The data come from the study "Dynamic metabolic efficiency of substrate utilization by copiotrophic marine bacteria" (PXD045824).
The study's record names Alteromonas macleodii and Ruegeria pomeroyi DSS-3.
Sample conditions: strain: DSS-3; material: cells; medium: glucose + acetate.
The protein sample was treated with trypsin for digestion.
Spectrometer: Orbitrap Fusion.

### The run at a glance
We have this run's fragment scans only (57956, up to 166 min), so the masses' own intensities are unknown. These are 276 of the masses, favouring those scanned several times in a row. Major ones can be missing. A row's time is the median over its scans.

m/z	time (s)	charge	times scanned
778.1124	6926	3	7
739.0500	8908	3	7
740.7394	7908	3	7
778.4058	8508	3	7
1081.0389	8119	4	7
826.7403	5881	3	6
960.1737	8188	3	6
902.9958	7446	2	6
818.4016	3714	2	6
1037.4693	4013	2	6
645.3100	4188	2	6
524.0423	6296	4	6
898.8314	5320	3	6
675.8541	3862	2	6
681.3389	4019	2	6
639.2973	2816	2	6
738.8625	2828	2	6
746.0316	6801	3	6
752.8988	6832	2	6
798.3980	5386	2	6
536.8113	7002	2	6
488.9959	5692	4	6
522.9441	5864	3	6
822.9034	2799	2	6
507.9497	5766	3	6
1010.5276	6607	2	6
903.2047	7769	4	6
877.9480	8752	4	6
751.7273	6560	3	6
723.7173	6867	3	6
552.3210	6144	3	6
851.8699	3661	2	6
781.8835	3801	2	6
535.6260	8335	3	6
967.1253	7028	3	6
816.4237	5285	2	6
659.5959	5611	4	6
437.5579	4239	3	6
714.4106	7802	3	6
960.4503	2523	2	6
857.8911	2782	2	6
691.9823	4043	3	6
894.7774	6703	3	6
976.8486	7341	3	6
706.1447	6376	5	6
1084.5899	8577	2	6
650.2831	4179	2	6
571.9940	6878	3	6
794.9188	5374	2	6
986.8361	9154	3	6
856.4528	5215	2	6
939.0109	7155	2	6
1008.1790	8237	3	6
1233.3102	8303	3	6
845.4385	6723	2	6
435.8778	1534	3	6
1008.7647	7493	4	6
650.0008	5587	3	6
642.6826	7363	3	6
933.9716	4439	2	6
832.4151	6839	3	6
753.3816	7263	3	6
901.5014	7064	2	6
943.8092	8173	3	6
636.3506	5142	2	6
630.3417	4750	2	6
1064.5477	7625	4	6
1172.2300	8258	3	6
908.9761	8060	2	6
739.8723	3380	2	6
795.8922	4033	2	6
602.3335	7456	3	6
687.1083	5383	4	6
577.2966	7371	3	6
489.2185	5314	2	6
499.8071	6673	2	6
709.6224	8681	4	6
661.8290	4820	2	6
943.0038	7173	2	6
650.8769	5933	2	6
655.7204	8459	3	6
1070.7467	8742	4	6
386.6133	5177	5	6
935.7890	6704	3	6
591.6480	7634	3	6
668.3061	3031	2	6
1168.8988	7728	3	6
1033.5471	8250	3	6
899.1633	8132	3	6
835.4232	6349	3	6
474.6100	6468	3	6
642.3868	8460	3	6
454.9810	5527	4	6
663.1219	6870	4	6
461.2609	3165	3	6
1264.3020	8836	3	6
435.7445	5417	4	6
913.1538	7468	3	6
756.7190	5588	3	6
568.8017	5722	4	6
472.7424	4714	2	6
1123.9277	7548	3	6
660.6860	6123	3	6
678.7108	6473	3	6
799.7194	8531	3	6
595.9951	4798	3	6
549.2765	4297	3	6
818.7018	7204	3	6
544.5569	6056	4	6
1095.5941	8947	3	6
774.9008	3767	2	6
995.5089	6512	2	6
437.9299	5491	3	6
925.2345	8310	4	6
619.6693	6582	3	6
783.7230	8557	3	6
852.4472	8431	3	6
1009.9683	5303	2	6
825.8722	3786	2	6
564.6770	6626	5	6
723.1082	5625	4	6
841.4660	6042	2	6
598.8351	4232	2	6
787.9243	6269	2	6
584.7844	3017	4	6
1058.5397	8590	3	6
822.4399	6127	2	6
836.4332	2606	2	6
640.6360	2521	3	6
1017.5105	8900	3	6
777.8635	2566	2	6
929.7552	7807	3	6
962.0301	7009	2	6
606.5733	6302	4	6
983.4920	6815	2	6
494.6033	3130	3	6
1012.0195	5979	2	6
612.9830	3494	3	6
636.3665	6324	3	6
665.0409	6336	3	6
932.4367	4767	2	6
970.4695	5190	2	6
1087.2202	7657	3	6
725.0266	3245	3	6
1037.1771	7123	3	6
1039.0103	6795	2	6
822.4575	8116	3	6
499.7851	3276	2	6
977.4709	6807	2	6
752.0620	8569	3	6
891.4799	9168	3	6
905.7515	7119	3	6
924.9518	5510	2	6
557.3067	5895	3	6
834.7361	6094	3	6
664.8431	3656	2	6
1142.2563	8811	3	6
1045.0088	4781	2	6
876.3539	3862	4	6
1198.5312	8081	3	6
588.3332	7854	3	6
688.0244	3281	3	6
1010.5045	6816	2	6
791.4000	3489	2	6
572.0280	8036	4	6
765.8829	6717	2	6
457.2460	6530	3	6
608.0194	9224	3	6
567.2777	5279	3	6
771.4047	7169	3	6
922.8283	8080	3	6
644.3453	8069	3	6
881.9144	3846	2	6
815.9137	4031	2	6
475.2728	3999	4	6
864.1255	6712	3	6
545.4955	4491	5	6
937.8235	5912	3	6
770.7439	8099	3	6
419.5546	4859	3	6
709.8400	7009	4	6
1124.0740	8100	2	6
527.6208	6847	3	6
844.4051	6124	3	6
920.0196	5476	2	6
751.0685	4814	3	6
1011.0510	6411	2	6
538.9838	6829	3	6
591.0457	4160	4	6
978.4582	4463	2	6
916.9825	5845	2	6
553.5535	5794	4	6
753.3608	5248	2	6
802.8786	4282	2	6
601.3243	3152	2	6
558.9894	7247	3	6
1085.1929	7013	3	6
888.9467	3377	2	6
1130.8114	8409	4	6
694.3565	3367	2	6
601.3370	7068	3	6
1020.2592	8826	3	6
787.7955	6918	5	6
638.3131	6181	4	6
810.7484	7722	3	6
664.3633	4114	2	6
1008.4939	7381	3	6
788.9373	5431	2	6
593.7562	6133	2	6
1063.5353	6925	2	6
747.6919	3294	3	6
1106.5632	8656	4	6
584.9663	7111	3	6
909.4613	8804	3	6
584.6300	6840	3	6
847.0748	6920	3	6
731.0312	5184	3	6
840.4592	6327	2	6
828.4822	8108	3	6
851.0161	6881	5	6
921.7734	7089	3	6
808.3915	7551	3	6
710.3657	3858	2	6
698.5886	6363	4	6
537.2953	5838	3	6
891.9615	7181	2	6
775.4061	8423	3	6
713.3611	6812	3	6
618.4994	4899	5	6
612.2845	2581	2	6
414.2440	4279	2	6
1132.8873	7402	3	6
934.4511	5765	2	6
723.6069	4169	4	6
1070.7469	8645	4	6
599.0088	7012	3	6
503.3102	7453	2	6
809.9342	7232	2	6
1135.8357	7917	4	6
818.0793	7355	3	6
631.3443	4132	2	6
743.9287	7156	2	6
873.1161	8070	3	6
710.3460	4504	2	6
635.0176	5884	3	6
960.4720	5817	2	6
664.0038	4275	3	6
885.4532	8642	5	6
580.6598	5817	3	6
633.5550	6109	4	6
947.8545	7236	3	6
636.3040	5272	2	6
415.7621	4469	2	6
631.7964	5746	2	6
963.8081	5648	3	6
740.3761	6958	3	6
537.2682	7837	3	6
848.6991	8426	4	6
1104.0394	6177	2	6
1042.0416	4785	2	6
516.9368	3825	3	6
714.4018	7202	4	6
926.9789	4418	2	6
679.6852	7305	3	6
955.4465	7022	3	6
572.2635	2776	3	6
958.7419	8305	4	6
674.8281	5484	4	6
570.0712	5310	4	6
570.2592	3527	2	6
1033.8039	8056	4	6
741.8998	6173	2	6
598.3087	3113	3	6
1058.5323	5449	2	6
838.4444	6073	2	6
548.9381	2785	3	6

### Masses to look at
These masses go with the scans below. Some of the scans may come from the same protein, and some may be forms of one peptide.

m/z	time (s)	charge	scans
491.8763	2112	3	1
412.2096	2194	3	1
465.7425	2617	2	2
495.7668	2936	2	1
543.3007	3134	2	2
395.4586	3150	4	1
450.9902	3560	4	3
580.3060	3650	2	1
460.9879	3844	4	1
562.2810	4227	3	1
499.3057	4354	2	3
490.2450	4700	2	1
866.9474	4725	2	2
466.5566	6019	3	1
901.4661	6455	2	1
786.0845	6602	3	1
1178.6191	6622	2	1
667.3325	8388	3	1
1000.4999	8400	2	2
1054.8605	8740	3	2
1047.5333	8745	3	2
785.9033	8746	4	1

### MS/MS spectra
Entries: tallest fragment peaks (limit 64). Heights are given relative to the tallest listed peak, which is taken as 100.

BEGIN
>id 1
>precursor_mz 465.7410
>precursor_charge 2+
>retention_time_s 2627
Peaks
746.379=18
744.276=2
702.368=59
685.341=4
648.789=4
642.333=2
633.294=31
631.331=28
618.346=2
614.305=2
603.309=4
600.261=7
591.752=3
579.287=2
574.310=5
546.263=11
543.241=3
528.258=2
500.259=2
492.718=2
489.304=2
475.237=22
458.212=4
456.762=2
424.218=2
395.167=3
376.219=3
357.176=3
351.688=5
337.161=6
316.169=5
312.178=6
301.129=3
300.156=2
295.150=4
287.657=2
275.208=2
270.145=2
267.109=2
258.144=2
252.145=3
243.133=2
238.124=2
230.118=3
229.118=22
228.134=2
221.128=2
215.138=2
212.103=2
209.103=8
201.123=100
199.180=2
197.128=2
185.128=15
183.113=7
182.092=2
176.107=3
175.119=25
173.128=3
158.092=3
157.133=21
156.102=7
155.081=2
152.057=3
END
Likeliest peptide: DIAGVYHR (prob. 99%)
Peak labels:
m/z 157.133: internal-IA-CO
m/z 158.092: y1-NH3
m/z 175.119: y1
m/z 185.128: internal-IA
m/z 201.123: a2
m/z 228.134: internal-AGV
m/z 229.118: b2
m/z 287.657: y4 2+
m/z 295.150: y2-NH3
m/z 300.156: b3
m/z 301.129: internal-YH
m/z 312.178: y2
m/z 316.169: y5 2+
m/z 351.688: y6 2+
m/z 357.176: b4
m/z 458.212: y3-NH3
m/z 475.237: y3
m/z 574.310: y4
m/z 614.305: y5-NH3
m/z 631.331: y5
m/z 685.341: y6-NH3
m/z 702.368: y6

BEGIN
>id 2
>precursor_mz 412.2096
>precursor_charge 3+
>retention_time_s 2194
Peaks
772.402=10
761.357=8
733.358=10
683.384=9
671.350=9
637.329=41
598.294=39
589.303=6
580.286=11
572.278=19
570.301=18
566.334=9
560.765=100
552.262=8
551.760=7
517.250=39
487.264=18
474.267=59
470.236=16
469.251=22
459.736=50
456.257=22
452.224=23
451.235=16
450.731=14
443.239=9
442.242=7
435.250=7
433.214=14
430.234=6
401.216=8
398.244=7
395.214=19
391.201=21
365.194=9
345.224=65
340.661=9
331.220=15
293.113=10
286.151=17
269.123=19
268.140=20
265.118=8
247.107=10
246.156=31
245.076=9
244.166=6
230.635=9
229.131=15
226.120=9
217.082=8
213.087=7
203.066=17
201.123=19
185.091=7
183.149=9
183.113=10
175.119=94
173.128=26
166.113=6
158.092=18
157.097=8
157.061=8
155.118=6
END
Likeliest peptide: ERPSQYEVAR (prob. 99%)
Peak labels:
m/z 157.097: internal-PS-CO
m/z 158.092: y1-NH3
m/z 175.119: y1
m/z 185.091: internal-PS
m/z 229.131: y2-NH3
m/z 246.156: y2
m/z 265.118: internal-YE-CO
m/z 268.140: b2-H2O
m/z 269.123: b2-NH3
m/z 286.151: b2
m/z 293.113: internal-YE
m/z 345.224: y3
m/z 365.194: b3-H2O
m/z 442.242: a4
m/z 452.224: b4-H2O
m/z 456.257: y4-H2O
m/z 469.251: internal-RPSQ
m/z 470.236: b4
m/z 474.267: y4
m/z 570.301: a5
m/z 580.286: b5-H2O
m/z 598.294: b5
m/z 637.329: y5
m/z 733.358: a6
m/z 761.357: b6

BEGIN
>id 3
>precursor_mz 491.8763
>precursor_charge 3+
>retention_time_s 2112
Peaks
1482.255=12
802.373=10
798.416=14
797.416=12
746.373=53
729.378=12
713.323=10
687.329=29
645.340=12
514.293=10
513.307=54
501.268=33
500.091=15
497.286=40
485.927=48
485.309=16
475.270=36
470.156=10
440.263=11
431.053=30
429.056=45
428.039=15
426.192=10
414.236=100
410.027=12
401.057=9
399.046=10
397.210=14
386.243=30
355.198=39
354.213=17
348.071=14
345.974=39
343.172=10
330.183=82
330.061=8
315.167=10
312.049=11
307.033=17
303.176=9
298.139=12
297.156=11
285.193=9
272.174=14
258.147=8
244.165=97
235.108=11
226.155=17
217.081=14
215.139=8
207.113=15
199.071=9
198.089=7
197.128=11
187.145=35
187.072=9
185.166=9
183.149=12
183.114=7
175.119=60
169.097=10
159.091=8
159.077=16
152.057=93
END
Likeliest peptide: no confident match

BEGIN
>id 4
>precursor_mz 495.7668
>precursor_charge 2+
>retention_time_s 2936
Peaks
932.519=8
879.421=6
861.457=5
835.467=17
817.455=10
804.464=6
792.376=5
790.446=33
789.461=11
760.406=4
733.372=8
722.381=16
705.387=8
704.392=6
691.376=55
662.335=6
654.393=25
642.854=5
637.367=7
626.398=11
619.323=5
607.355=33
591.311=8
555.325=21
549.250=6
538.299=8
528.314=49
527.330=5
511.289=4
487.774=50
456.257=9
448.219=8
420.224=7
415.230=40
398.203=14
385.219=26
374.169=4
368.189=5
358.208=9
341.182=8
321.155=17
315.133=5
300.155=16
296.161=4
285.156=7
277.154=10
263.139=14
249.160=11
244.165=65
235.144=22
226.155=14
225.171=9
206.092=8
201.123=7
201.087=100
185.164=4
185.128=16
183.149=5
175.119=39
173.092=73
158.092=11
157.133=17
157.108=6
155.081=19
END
Likeliest peptide: AEVYLGNPK (prob. 99%)
Peak labels:
m/z 173.092: a2
m/z 201.087: b2
m/z 226.155: y2-H2O
m/z 235.144: internal-VY-CO
m/z 244.165: y2
m/z 249.160: internal-YL-CO
m/z 263.139: internal-VY
m/z 277.154: internal-YL
m/z 285.156: internal-LGN
m/z 300.155: b3
m/z 341.182: y3-NH3
m/z 358.208: y3
m/z 398.203: y4-NH3
m/z 415.230: y4
m/z 448.219: internal-YLGN
m/z 511.289: y5-NH3
m/z 528.314: y5
m/z 691.376: y6
m/z 790.446: y7
Further peaks fit a co-eluting peptide: RLDAVVYR (2+, m/z 496.29): y1 175.119, b3 385.219, b4 456.257, b5 555.325, y5 607.355, b6 654.393, y6 722.381, b7 817.455, y7 835.467

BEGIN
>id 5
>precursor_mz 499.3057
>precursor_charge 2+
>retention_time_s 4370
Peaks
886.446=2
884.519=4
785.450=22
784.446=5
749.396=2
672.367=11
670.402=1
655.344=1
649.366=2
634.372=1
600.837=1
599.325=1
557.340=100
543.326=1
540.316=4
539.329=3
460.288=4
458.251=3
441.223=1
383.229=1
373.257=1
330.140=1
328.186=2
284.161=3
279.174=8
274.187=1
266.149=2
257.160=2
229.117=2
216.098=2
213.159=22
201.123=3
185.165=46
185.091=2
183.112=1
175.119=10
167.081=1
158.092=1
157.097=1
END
Likeliest peptide: IVIDPSVVR (prob. 99%)
Peak labels:
m/z 157.097: internal-PS-CO
m/z 158.092: y1-NH3
m/z 167.081: internal-PS-H2O
m/z 175.119: y1
m/z 185.091: internal-PS
m/z 185.165: a2
m/z 201.123: internal-ID-CO
m/z 213.159: b2
m/z 229.117: internal-ID
m/z 257.160: y2-NH3
m/z 266.149: internal-PSV-H2O
m/z 274.187: y2
m/z 279.174: y5 2+
m/z 284.161: internal-PSV
m/z 328.186: internal-VID
m/z 373.257: y3
m/z 383.229: internal-PSVV
m/z 460.288: y4
m/z 539.329: y5-H2O
m/z 540.316: y5-NH3
m/z 557.340: y5
m/z 655.344: y6-NH3
m/z 672.367: y6
m/z 785.450: y7
m/z 884.519: y8

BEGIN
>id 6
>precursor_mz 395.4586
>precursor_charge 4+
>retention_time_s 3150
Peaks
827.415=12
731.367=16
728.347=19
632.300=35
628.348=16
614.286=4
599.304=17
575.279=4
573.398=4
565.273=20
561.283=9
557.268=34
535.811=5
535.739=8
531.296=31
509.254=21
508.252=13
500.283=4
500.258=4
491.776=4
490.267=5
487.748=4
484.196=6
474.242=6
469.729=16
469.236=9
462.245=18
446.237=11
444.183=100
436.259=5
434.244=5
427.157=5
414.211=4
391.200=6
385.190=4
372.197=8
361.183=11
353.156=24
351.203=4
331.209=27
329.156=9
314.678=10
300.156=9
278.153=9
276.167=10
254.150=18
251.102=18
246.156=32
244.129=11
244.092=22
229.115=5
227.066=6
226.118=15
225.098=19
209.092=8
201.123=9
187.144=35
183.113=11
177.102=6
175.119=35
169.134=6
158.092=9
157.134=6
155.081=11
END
Likeliest peptide: TIDKFDKVGEDGVR (prob. 99%)
Peak labels:
m/z 158.092: y1-NH3
m/z 175.119: y1
m/z 187.144: a2
m/z 331.209: y3
m/z 391.200: precursor-NH3 4+
m/z 446.237: y4
m/z 487.748: y9 2+
m/z 490.267: internal-FDKV
m/z 557.268: y5-H2O
m/z 561.283: y10 2+
m/z 575.279: y5
m/z 614.286: y6-H2O
m/z 632.300: y6
m/z 731.367: y7
Further peaks fit a co-eluting peptide: RGDDLPPGVMK (3+, m/z 395.54): y2 278.153, b3 329.156, y4 434.244, b4 444.183, y5 531.296, y6 628.348

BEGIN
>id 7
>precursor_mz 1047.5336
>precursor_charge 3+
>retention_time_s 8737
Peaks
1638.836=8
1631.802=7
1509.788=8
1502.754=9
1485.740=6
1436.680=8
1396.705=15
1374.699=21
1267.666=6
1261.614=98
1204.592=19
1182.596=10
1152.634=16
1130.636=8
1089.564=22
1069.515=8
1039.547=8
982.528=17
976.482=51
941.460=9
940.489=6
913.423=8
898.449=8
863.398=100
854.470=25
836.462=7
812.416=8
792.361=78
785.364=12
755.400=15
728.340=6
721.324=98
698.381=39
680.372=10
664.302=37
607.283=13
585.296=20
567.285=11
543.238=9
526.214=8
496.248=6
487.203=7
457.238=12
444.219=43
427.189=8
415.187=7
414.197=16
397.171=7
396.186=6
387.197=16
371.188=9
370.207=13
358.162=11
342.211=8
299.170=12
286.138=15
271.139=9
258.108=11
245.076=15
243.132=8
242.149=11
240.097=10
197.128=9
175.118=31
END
Likeliest peptide: AAVGASQIGVQGIDELEQIGDLLAAGGYGPDR (prob. 99%)
Peak labels:
m/z 175.118: y1
m/z 240.097: internal-EQ-H2O
m/z 242.149: b3
m/z 243.132: internal-EL
m/z 245.076: internal-DE
m/z 258.108: internal-EQ
m/z 286.138: internal-GID
m/z 299.170: b4
m/z 342.211: a5
m/z 358.162: internal-IDE
m/z 370.207: b5
m/z 387.197: y3
m/z 414.197: internal-QGID
m/z 427.189: y4-NH3
m/z 444.219: y4
m/z 457.238: b6
m/z 487.203: internal-DELE
m/z 567.285: b7-H2O
m/z 585.296: b7
m/z 607.283: y5
m/z 664.302: y6
m/z 680.372: b8-H2O
m/z 698.381: b8
m/z 721.324: y7
m/z 755.400: b9
m/z 792.361: y8
m/z 836.462: b10-H2O
m/z 854.470: b10
m/z 863.398: y9
m/z 976.482: y10
m/z 982.528: b11
m/z 1039.547: b12
m/z 1089.564: y11
m/z 1152.634: b13
m/z 1204.592: y12
m/z 1261.614: y13
m/z 1267.666: b14
m/z 1374.699: y14
m/z 1396.705: b15
m/z 1485.740: y15-NH3
m/z 1502.754: y15
m/z 1509.788: b16
m/z 1631.802: y16
m/z 1638.836: b17

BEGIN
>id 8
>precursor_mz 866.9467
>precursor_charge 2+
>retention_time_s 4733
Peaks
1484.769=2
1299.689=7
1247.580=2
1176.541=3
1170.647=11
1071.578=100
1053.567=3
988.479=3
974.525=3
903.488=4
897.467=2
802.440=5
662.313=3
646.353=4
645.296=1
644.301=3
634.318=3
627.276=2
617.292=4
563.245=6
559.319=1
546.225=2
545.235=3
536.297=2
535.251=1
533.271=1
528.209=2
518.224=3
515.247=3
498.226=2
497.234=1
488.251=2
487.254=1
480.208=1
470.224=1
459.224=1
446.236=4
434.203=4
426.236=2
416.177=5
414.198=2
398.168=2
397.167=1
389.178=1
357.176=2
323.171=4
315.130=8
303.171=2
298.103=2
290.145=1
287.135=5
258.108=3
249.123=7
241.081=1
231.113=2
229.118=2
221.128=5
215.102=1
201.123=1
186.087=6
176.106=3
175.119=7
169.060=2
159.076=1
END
Likeliest peptide: FTGQEVPATGVSIGVDR (prob. 99%)
Peak labels:
m/z 159.076: internal-TG
m/z 175.119: y1
m/z 186.087: internal-GQ
m/z 201.123: internal-SI
m/z 215.102: internal-VD
m/z 221.128: a2
m/z 229.118: internal-EV
m/z 231.113: b2-H2O
m/z 249.123: b2
m/z 258.108: internal-QE
m/z 287.135: internal-TGQ
m/z 290.145: y2
m/z 315.130: internal-GQE
m/z 357.176: internal-QEV
m/z 414.198: internal-GQEV
m/z 416.177: internal-TGQE
m/z 426.236: internal-PATGV
m/z 434.203: b4
m/z 446.236: y4
m/z 535.251: a5
m/z 536.297: y11 2+
m/z 545.235: b5-H2O
m/z 559.319: y5
m/z 563.245: b5
m/z 634.318: a6
m/z 644.301: b6-H2O
m/z 646.353: y6
m/z 662.313: b6
m/z 802.440: y8
m/z 903.488: y9
m/z 974.525: y10
m/z 988.479: b10
m/z 1053.567: y11-H2O
m/z 1071.578: y11
m/z 1170.647: y12
m/z 1299.689: y13
m/z 1484.769: y15

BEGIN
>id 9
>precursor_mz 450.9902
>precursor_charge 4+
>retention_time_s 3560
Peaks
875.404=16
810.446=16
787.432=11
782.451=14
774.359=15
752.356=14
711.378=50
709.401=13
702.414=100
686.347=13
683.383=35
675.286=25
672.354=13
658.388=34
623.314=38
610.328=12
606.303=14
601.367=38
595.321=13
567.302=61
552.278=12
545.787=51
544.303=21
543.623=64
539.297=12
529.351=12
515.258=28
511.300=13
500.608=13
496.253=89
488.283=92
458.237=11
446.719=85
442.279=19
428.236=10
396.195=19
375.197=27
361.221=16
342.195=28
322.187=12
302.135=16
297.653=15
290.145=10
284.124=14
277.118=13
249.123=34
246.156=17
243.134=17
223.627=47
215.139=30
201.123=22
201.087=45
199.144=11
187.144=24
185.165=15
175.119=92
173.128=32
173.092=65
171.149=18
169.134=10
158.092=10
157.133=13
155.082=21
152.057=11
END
Likeliest peptide: TAERGPVVVTVMDRDR (prob. 99%)
Peak labels:
m/z 155.082: b2-H2O
m/z 158.092: y1-NH3
m/z 171.149: internal-VV-CO
m/z 173.092: b2
m/z 173.128: internal-VT-CO
m/z 175.119: y1
m/z 199.144: internal-VV
m/z 201.087: internal-AE
m/z 201.123: internal-VT
m/z 223.627: y3 2+
m/z 284.124: b3-H2O
m/z 290.145: y2
m/z 297.653: b6-H2O 2+
m/z 302.135: b3
m/z 396.195: y6 2+
m/z 428.236: y3-H2O
m/z 446.719: y7 2+
m/z 458.237: b4
m/z 496.253: y8 2+
m/z 500.608: y13 3+
m/z 515.258: b5
m/z 543.623: y14 3+
m/z 545.787: y9 2+
m/z 567.302: y15 3+
m/z 595.321: y10 2+
m/z 672.354: y12 2+
m/z 675.286: y5-NH3
m/z 683.383: a7
m/z 711.378: b7
m/z 774.359: y6-NH3
m/z 782.451: a8
m/z 810.446: b8
m/z 875.404: y7-NH3

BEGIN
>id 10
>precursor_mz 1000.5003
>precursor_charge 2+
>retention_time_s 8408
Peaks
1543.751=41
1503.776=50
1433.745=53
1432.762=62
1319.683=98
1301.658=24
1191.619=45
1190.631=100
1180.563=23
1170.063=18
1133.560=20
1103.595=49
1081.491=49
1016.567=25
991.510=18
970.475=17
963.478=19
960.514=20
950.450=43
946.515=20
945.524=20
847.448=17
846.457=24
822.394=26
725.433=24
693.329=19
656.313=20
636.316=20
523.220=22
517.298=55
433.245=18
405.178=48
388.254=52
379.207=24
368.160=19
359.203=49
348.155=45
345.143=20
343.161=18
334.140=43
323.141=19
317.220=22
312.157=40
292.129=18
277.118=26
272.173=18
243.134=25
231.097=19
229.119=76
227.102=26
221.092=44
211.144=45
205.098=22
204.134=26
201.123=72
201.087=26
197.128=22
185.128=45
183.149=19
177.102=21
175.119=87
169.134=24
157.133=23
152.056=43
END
Likeliest peptide: YGFEALESSAVETVEALGK (prob. 99%)
Peak labels:
m/z 204.134: y2
m/z 221.092: b2
m/z 317.220: y3
m/z 334.140: internal-GFE
m/z 348.155: internal-FEA
m/z 368.160: b3
m/z 388.254: y4
m/z 405.178: internal-GFEA
m/z 517.298: y5
m/z 846.457: y8
m/z 945.524: y9
m/z 991.510: precursor-H2O 2+
m/z 1016.567: y10
m/z 1103.595: y11
m/z 1190.631: y12
m/z 1301.658: y13-H2O
m/z 1319.683: y13
m/z 1432.762: y14
m/z 1503.776: y15

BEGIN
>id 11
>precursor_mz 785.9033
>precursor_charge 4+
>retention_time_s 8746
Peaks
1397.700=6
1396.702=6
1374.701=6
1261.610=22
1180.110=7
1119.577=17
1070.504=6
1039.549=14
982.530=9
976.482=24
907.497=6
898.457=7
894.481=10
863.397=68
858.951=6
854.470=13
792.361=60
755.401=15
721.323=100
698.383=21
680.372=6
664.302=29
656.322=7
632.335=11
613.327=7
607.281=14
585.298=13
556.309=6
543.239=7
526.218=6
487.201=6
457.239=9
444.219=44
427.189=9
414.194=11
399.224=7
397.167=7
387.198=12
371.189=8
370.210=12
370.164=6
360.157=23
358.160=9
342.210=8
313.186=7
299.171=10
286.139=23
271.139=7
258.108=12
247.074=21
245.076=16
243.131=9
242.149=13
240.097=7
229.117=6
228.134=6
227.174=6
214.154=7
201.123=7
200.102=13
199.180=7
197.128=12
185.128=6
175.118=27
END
Same neutral mass as scan 7, at another charge and at about the same time. Shared peaks include that scan's y5, y6, y7, y8, y9, y10, y13 and y14.
Likeliest peptide: AAVGASQIGVQGIDELEQIGDLLAAGGYGPDR (prob. 99%)
Peak labels:
m/z 175.118: y1
m/z 185.128: internal-LA
m/z 199.180: internal-LL-CO
m/z 200.102: internal-AAG
m/z 201.123: internal-ID-CO
m/z 214.154: a3
m/z 227.174: internal-LL
m/z 228.134: internal-VQ
m/z 229.117: internal-ID
m/z 240.097: internal-EQ-H2O
m/z 242.149: b3
m/z 243.131: internal-EL
m/z 245.076: internal-DE
m/z 258.108: internal-EQ
m/z 286.139: internal-GID
m/z 299.171: b4
m/z 313.186: internal-LAAG
m/z 342.210: a5
m/z 358.160: internal-IDE
m/z 370.210: b5
m/z 371.189: internal-LEQ
m/z 387.198: y3
m/z 399.224: internal-IGDL
m/z 414.194: internal-QGID
m/z 427.189: y4-NH3
m/z 444.219: y4
m/z 457.239: b6
m/z 487.201: internal-DELE
m/z 585.298: b7
m/z 607.281: y5
m/z 664.302: y6
m/z 680.372: b8-H2O
m/z 698.383: b8
m/z 721.323: y7
m/z 755.401: b9
m/z 792.361: y8
m/z 854.470: b10
m/z 863.397: y9
m/z 976.482: y10
m/z 982.530: b11
m/z 1039.549: b12
m/z 1261.610: y13
m/z 1374.701: y14
m/z 1396.702: b15
m/z 1397.700: b15 M+1

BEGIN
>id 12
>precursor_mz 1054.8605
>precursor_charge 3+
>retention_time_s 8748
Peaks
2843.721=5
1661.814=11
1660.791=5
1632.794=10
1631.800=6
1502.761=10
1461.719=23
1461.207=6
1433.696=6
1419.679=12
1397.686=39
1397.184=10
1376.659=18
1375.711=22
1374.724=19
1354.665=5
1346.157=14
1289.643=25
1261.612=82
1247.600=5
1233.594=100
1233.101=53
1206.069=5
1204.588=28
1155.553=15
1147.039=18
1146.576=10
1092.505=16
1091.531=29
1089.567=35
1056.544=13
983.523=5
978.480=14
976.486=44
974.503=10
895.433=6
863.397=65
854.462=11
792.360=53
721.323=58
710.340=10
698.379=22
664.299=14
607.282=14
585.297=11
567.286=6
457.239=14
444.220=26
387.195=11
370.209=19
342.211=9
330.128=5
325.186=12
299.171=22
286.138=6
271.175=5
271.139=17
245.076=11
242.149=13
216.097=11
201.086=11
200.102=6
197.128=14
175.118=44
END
Compared with scan 11, the neutral mass is about 21.98 Da heavier. Shared peaks include scan 11's y4, y5, y6, y7, y8, y9, y10 and y13.
Likeliest peptide: AAVGASQIGVQGIDELEQIGDLLAAGGYGPDR plus a sodium ion in place of a proton (+21.982 Da), site not determined (prob. 90%)
Peak labels:
m/z 175.118: y1
m/z 200.102: internal-AAG
m/z 216.097: internal-SQ
m/z 242.149: b3
m/z 271.175: a4
m/z 286.138: internal-IGD
m/z 299.171: b4
m/z 342.211: a5
m/z 370.209: b5
m/z 387.195: y3
m/z 444.220: y4
m/z 457.239: b6
m/z 567.286: b7-H2O
m/z 585.297: b7
m/z 607.282: y5
m/z 664.299: y6
m/z 698.379: b8
m/z 721.323: y7
m/z 792.360: y8
m/z 854.462: b10
m/z 863.397: y9
m/z 976.486: y10
m/z 1089.567: y11
m/z 1204.588: y12
m/z 1233.101: y24 2+
m/z 1233.594: y24 2+ M+1
m/z 1261.612: y13
m/z 1289.643: b14
m/z 1397.184: y27 2+
m/z 1461.207: y29 2+
m/z 1502.761: y15
m/z 1631.800: y16
m/z 1632.794: y16 M+1

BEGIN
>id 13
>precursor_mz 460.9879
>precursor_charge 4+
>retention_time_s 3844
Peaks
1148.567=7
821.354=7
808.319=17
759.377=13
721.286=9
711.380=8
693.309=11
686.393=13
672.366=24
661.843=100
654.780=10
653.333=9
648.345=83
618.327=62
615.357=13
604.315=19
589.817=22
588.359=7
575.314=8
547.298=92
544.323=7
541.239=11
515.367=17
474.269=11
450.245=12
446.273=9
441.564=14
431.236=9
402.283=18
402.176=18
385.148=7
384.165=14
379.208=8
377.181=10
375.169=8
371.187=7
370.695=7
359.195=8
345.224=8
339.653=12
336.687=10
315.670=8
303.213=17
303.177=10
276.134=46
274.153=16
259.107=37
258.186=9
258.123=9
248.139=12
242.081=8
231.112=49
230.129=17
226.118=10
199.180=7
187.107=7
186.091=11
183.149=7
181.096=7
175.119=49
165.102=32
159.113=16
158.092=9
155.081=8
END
Likeliest peptide: QFGSVSGGGRYDDLVKR (prob. 99%)
Peak labels:
m/z 158.092: y1-NH3
m/z 159.113: internal-SV-CO
m/z 175.119: y1
m/z 187.107: internal-SV
m/z 248.139: a2
m/z 258.123: b2-H2O
m/z 258.186: y4 2+
m/z 259.107: b2-NH3
m/z 276.134: b2
m/z 303.213: y2
m/z 402.176: b4-H2O
m/z 402.283: y3
m/z 441.564: y12 3+
m/z 515.367: y4
m/z 589.817: y10 2+
m/z 618.327: y11 2+
m/z 653.333: y12-NH3 2+
m/z 654.780: b13-H2O 2+
m/z 661.843: y12 2+
m/z 711.380: y13 2+

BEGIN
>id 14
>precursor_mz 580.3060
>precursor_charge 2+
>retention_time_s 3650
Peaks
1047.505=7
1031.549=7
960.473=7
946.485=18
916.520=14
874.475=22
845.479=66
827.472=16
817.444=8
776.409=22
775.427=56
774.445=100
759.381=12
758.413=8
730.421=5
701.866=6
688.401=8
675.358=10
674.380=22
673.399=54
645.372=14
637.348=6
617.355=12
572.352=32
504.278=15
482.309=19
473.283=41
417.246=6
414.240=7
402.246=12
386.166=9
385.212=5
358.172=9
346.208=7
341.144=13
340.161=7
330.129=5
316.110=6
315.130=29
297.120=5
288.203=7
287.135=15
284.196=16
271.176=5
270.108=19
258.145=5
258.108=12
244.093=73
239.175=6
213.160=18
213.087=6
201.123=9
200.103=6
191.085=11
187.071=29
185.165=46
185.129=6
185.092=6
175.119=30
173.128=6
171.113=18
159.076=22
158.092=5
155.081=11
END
Likeliest peptide: GADAATTVANLR (prob. 99%)
Peak labels:
m/z 158.092: y1-NH3
m/z 159.076: internal-AD-CO
m/z 171.113: internal-VA
m/z 173.128: internal-TV-CO
m/z 175.119: y1
m/z 187.071: internal-AD
m/z 201.123: internal-TV
m/z 244.093: b3
m/z 258.108: internal-ADA
m/z 271.176: y2-NH3
m/z 287.135: a4
m/z 288.203: y2
m/z 297.120: b4-H2O
m/z 315.130: b4
m/z 358.172: a5
m/z 386.166: b5
m/z 402.246: y3
m/z 414.240: y8-H2O 2+
m/z 473.283: y4
m/z 572.352: y5
m/z 673.399: y6
m/z 774.445: y7
m/z 827.472: y8-H2O
m/z 845.479: y8
m/z 916.520: y9
m/z 1031.549: y10
Further peaks fit a co-eluting peptide: LVEEALSAAQK (2+, m/z 579.82): b2 213.160, y3 346.208, y4 417.246, y5 504.278, y7 688.401, y8 817.444, y9 946.485

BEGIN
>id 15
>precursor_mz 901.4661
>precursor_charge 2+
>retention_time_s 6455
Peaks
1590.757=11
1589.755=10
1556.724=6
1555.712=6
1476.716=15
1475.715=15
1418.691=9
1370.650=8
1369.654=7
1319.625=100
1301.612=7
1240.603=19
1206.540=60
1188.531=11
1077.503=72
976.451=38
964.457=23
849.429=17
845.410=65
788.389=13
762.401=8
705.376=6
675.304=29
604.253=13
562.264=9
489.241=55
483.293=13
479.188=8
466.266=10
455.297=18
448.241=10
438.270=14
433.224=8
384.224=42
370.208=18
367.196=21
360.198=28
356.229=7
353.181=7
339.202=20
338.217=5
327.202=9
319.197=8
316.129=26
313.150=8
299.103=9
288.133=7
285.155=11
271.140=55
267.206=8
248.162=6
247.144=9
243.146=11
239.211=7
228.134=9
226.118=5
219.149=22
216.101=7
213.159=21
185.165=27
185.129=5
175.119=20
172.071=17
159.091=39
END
Likeliest peptide: VLNGVLETMGLADEGQR (prob. 90%)
Peak labels:
m/z 172.071: internal-NG
m/z 175.119: y1
m/z 185.129: internal-LA
m/z 185.165: a2
m/z 213.159: b2
m/z 228.134: internal-LN
m/z 271.140: internal-NGV
m/z 285.155: internal-LNG
m/z 327.202: b3
m/z 356.229: a4
m/z 360.198: y3
m/z 367.196: b4-NH3
m/z 384.224: b4
m/z 455.297: a5
m/z 466.266: b5-NH3
m/z 483.293: b5
m/z 489.241: y4
m/z 675.304: y6
m/z 788.389: y7
m/z 845.410: y8
m/z 976.451: y9
m/z 1077.503: y10
m/z 1188.531: y11-H2O
m/z 1206.540: y11
m/z 1301.612: y12-H2O
m/z 1319.625: y12
m/z 1418.691: y13
m/z 1475.715: y14
m/z 1476.716: y14 M+1
m/z 1589.755: y15
m/z 1590.757: y15 M+1

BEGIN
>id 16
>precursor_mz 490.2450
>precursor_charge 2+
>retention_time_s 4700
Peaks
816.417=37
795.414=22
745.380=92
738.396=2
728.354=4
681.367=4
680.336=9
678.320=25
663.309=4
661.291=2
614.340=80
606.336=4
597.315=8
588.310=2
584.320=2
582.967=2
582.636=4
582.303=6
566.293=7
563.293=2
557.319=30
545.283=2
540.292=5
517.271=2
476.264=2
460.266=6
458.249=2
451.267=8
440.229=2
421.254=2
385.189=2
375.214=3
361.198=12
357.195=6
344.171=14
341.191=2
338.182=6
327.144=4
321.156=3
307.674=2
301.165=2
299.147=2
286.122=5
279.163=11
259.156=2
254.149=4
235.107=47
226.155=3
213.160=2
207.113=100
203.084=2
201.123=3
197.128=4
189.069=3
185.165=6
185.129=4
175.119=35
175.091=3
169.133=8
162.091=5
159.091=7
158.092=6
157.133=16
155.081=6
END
Likeliest peptide: YAMGPVWR (prob. 99%)
Peak labels:
m/z 155.081: internal-GP
m/z 158.092: y1-NH3
m/z 159.091: imm(W)
m/z 169.133: internal-PV-CO
m/z 175.091: internal-AM-CO
m/z 175.119: y1
m/z 189.069: internal-MG
m/z 197.128: internal-PV
m/z 203.084: internal-AM
m/z 207.113: a2
m/z 235.107: b2
m/z 254.149: internal-GPV
m/z 279.163: y4 2+
m/z 286.122: internal-MGP
m/z 307.674: y5 2+
m/z 344.171: y2-NH3
m/z 361.198: y2
m/z 385.189: internal-MGPV
m/z 440.229: internal-GPVW
m/z 460.266: y3
m/z 540.292: y4-NH3
m/z 557.319: y4
m/z 597.315: y5-NH3
m/z 614.340: y5
m/z 728.354: y6-NH3
m/z 745.380: y6
m/z 816.417: y7

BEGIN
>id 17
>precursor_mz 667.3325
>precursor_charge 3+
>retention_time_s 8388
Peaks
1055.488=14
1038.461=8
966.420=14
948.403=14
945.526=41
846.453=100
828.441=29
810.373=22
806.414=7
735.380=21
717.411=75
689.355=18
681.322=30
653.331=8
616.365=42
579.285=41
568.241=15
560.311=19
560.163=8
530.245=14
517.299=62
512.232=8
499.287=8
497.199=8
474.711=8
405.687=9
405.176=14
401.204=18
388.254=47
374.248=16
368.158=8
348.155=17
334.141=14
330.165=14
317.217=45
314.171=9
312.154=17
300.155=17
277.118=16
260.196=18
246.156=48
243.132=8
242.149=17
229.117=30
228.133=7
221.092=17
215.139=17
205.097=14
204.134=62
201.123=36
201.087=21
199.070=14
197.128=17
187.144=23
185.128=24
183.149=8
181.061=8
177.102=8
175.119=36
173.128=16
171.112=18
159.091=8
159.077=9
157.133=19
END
Same neutral mass as scan 10, at another charge and at about the same time. Shared peaks include that scan's b2, b3, y2, y3, y4, y5, y8 and y9.
Likeliest peptide: YGFEALESSAVETVEALGK (prob. 99%)
Peak labels:
m/z 157.133: internal-AL-CO
m/z 159.077: internal-SA
m/z 171.112: internal-AV
m/z 173.128: internal-TV-CO
m/z 177.102: internal-GF-CO
m/z 185.128: internal-AL
m/z 201.087: internal-EA
m/z 201.123: internal-TV
m/z 204.134: y2
m/z 205.097: internal-GF
m/z 215.139: internal-LE-CO
m/z 221.092: b2
m/z 229.117: internal-VE
m/z 242.149: internal-ALG
m/z 243.132: internal-LE
m/z 277.118: internal-FE
m/z 300.155: internal-AVE
m/z 312.154: internal-LES-H2O
m/z 314.171: internal-EAL
m/z 317.217: y3
m/z 330.165: internal-LES
m/z 334.141: internal-GFE
m/z 348.155: internal-FEA
m/z 368.158: b3
m/z 388.254: y4
m/z 401.204: internal-ALES
m/z 405.176: internal-GFEA
m/z 497.199: b4
m/z 499.287: y5-H2O
m/z 517.299: y5
m/z 568.241: b5
m/z 616.365: y6
m/z 653.331: a6
m/z 681.322: b6
m/z 717.411: y7
m/z 810.373: b7
m/z 828.441: y8-H2O
m/z 846.453: y8
m/z 945.526: y9
m/z 966.420: b9-H2O

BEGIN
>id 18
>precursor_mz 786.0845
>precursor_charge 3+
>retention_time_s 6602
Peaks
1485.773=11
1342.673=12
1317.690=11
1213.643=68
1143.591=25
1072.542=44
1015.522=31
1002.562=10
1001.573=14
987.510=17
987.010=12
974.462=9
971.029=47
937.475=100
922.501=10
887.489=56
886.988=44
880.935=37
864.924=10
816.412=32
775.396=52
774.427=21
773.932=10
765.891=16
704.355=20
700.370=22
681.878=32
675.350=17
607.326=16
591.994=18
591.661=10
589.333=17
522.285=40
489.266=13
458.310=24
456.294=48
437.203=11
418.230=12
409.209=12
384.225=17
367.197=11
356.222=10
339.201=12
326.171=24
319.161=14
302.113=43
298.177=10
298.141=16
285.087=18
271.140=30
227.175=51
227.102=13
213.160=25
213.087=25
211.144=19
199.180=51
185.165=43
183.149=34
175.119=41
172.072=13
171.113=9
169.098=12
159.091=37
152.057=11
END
Against scan 15, the neutral mass is about 554.31 Da heavier. Recurring here: that scan's b2, b4 and y1.
Likeliest peptide: VLNGVLETMGLADEGQRDAVLR (prob. 99%)
Peak labels:
m/z 175.119: y1
m/z 185.165: a2
m/z 213.160: b2
m/z 271.140: internal-NGV
m/z 356.222: y6-H2O 2+
m/z 367.197: b4-NH3
m/z 384.225: b4
m/z 458.310: y4
m/z 522.285: y9 2+
m/z 700.370: y13 2+
m/z 765.891: y14 2+
m/z 816.412: y15 2+
m/z 880.935: y16 2+
m/z 937.475: y17 2+
m/z 987.010: y18 2+
m/z 987.510: y18 2+ M+1
m/z 1015.522: y19 2+
m/z 1072.542: y20 2+

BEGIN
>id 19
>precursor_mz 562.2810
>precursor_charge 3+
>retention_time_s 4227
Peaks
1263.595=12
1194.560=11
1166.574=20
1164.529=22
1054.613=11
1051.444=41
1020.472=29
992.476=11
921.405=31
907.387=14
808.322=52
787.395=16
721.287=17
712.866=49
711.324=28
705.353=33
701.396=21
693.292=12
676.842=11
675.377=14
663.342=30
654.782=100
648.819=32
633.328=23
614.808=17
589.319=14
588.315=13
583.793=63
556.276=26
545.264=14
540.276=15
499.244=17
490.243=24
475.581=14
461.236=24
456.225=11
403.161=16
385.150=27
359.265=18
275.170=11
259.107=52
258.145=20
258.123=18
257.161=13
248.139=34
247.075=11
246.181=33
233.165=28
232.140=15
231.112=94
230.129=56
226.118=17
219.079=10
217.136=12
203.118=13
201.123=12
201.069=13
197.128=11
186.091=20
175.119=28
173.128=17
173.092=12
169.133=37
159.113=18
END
Compared with scan 13, this peptide measures about 156.10 Da lighter. Shifted by that mass, divided by the ion's charge: scan 13's y3 to 246.181 (y2 here), y4 to 359.265 (y3 here), y11 2+ to 540.276 (y10 2+ here), y12 2+ to 583.793 (y11 2+ here), y13 2+ to 633.328 (y12 2+ here).
Likeliest peptide: QFGSVSGGGRYDDLVK (prob. 99%)
Peak labels:
m/z 246.181: y2
m/z 248.139: a2
m/z 258.123: b2-H2O
m/z 259.107: b2-NH3
m/z 359.265: y3
m/z 403.161: b4-NH3
m/z 540.276: y10 2+
m/z 556.276: precursor-H2O 3+
m/z 583.793: y11 2+
m/z 589.319: y5
m/z 633.328: y12 2+
m/z 654.782: b13-H2O 2+
m/z 676.842: y13 2+
m/z 705.353: y14 2+
m/z 711.324: b14-H2O 2+
m/z 1166.574: y11

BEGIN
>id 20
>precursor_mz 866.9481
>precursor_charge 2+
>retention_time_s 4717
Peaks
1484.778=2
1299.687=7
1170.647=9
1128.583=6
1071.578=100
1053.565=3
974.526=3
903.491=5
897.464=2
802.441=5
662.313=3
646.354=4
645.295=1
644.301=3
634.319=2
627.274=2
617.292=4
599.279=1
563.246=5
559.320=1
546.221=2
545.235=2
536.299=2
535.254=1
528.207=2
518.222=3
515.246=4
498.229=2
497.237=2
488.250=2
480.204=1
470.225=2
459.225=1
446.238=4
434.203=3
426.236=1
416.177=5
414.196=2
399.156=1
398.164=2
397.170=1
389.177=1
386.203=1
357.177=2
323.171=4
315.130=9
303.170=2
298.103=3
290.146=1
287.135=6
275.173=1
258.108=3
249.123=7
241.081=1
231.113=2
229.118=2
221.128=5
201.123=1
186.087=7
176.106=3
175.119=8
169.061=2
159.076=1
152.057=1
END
The same precursor as scan 8 and at about the same time. Shared peaks include that scan's y6, y8, y9, y10, y11, y12, y13 and y15.
Likeliest peptide: FTGQEVPATGVSIGVDR (prob. 99%)
Peak labels:
m/z 159.076: internal-TG
m/z 175.119: y1
m/z 186.087: internal-GQ
m/z 201.123: internal-SI
m/z 221.128: a2
m/z 229.118: internal-EV
m/z 231.113: b2-H2O
m/z 249.123: b2
m/z 258.108: internal-QE
m/z 287.135: internal-TGQ
m/z 290.146: y2
m/z 315.130: internal-GQE
m/z 357.177: internal-QEV
m/z 414.196: internal-GQEV
m/z 416.177: internal-TGQE
m/z 426.236: internal-PATGV
m/z 434.203: b4
m/z 446.238: y4
m/z 535.254: a5
m/z 545.235: b5-H2O
m/z 546.221: b5-NH3
m/z 559.320: y5
m/z 563.246: b5
m/z 634.319: a6
m/z 644.301: b6-H2O
m/z 646.354: y6
m/z 662.313: b6
m/z 802.441: y8
m/z 903.491: y9
m/z 974.526: y10
m/z 1053.565: y11-H2O
m/z 1071.578: y11
m/z 1170.647: y12
m/z 1299.687: y13
m/z 1484.778: y15

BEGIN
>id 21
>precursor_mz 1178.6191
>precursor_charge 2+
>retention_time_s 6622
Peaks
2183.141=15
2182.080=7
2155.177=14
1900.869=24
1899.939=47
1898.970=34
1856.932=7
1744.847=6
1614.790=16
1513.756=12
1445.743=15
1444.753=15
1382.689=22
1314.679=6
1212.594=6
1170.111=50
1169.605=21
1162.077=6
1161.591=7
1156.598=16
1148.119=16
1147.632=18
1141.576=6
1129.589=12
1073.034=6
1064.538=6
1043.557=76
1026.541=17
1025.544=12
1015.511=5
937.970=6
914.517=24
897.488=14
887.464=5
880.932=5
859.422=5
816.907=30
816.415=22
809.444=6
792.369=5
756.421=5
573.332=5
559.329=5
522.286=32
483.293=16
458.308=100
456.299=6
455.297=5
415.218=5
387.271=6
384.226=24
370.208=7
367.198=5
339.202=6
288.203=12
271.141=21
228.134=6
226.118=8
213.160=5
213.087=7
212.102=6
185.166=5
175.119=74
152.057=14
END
The same neutral mass as scan 18, at another charge and at about the same time. Recurring here: scan 18's b2, b4, y1, y4, y15 2+, y16 2+ and y19 2+.
Likeliest peptide: VLNGVLETMGLADEGQRDAVLR (prob. 99%)
Peak labels:
m/z 175.119: y1
m/z 185.166: a2
m/z 213.160: b2
m/z 228.134: internal-LN
m/z 271.141: internal-NGV
m/z 288.203: y2
m/z 367.198: b4-NH3
m/z 384.226: b4
m/z 387.271: y3
m/z 455.297: a5
m/z 458.308: y4
m/z 483.293: b5
m/z 573.332: y5
m/z 809.444: b8-NH3
m/z 816.415: y15 2+
m/z 880.932: y16 2+
m/z 897.488: y8-NH3
m/z 914.517: y8
m/z 1015.511: y19 2+
m/z 1025.544: y9-H2O
m/z 1026.541: y9-NH3
m/z 1043.557: y9
m/z 1169.605: precursor-H2O 2+
m/z 1170.111: precursor-NH3 2+
m/z 1212.594: y11-NH3
m/z 1382.689: y13-NH3
m/z 1513.756: y14-NH3
m/z 1614.790: y15-NH3
m/z 1856.932: y17-NH3

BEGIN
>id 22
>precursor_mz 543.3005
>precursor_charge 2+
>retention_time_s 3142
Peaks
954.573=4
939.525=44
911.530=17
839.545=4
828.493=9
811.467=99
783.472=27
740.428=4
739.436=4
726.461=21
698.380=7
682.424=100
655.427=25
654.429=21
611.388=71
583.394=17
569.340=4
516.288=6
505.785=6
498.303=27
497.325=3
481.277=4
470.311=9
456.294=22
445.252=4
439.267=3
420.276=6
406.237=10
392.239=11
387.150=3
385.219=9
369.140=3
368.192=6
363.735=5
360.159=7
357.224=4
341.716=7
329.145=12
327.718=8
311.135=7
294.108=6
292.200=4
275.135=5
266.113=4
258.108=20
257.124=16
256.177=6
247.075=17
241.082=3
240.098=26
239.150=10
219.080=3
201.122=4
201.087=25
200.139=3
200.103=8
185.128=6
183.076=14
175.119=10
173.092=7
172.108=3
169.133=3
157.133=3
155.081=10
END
Likeliest peptide: VREILAEQAG (prob. 99%)
Peak labels:
m/z 157.133: internal-LA-CO
m/z 172.108: internal-QA-CO
m/z 173.092: internal-AE-CO
m/z 183.076: internal-AE-H2O
m/z 185.128: internal-LA
m/z 200.103: internal-QA
m/z 201.087: internal-AE
m/z 239.150: b2-NH3
m/z 256.177: b2
m/z 257.124: y3-H2O
m/z 258.108: y3-NH3
m/z 275.135: y3
m/z 311.135: internal-AEQ-H2O
m/z 329.145: internal-AEQ
m/z 341.716: b6 2+
m/z 357.224: a3
m/z 368.192: b3-NH3
m/z 385.219: b3
m/z 387.150: y4-NH3
m/z 406.237: b7 2+
m/z 470.311: a4
m/z 481.277: b4-NH3
m/z 498.303: b4
m/z 505.785: b9 2+
m/z 583.394: a5
m/z 611.388: b5
m/z 654.429: a6
m/z 682.424: b6
m/z 783.472: a7
m/z 811.467: b7
m/z 911.530: a8
m/z 939.525: b8

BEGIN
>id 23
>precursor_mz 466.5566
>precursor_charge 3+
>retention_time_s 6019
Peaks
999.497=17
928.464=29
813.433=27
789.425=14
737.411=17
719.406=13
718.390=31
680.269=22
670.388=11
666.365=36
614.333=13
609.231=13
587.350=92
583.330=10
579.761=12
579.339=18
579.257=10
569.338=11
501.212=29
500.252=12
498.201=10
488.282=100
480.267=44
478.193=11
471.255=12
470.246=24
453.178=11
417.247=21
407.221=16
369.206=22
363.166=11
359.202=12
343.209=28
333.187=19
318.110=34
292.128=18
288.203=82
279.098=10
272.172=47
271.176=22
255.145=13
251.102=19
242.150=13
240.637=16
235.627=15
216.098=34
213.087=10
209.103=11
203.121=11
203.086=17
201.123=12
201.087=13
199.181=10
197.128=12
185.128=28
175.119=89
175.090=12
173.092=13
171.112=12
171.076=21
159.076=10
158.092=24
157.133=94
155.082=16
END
Likeliest peptide: MADYQAMVAELR (prob. 99%)
Peak labels:
m/z 158.092: y1-NH3
m/z 175.090: a2
m/z 175.119: y1
m/z 203.086: b2
m/z 271.176: y2-NH3
m/z 288.203: y2
m/z 318.110: b3
m/z 363.166: internal-YQA
m/z 417.247: y3
m/z 471.255: y4-NH3
m/z 478.193: internal-ADYQ
m/z 488.282: y4
m/z 569.338: y5-H2O
m/z 587.350: y5
m/z 609.231: b5
m/z 680.269: b6
m/z 718.390: y6
m/z 789.425: y7

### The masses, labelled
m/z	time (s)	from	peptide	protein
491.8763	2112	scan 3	unknown	-
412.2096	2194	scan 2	ERPSQYEVAR	hisS
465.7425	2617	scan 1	DIAGVYHR	hisS
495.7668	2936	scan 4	AEVYLGNPK	hisS
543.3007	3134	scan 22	VREILAEQAG	hisS
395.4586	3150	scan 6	TIDKFDKVGEDGVR	hisS
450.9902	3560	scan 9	TAERGPVVVTVMDRDR	hisS
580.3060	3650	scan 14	GADAATTVANLR	hisS
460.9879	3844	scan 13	QFGSVSGGGRYDDLVKR	hisS
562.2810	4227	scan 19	QFGSVSGGGRYDDLVK	hisS
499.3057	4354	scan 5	IVIDPSVVR	hisS
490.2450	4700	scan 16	YAMGPVWR	hisS
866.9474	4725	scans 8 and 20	FTGQEVPATGVSIGVDR	hisS
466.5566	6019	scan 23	MADYQAMVAELR	hisS
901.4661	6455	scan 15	VLNGVLETMGLADEGQR	hisS
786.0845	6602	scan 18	VLNGVLETMGLADEGQRDAVLR	hisS
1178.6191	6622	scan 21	VLNGVLETMGLADEGQRDAVLR	hisS
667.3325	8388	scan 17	YGFEALESSAVETVEALGK	hisS
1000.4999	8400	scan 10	YGFEALESSAVETVEALGK	hisS
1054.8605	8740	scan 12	AAVGASQIGVQGIDELEQIGDLLAAGGYGPDR and a sodium ion in place of a proton (+21.982 Da), position not fixed by the fragments	hisS
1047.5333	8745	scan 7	AAVGASQIGVQGIDELEQIGDLLAAGGYGPDR	hisS
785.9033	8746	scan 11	AAVGASQIGVQGIDELEQIGDLLAAGGYGPDR	hisS

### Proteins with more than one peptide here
- Scans 1, 2, 4, 5, 6, 7, 8, 9, 10, 11, 12, 13, 14, 15, 16, 17, 18, 19, 20, 21, 22 and 23: 17 peptides of Histidine--tRNA ligase (hisS, Q5LVN3). These scans cover residues 35-61, 116-123, 181-216, 252-304, 331-364, 377-404, 410-418, 470-479 and 486-495 of its 495 residues.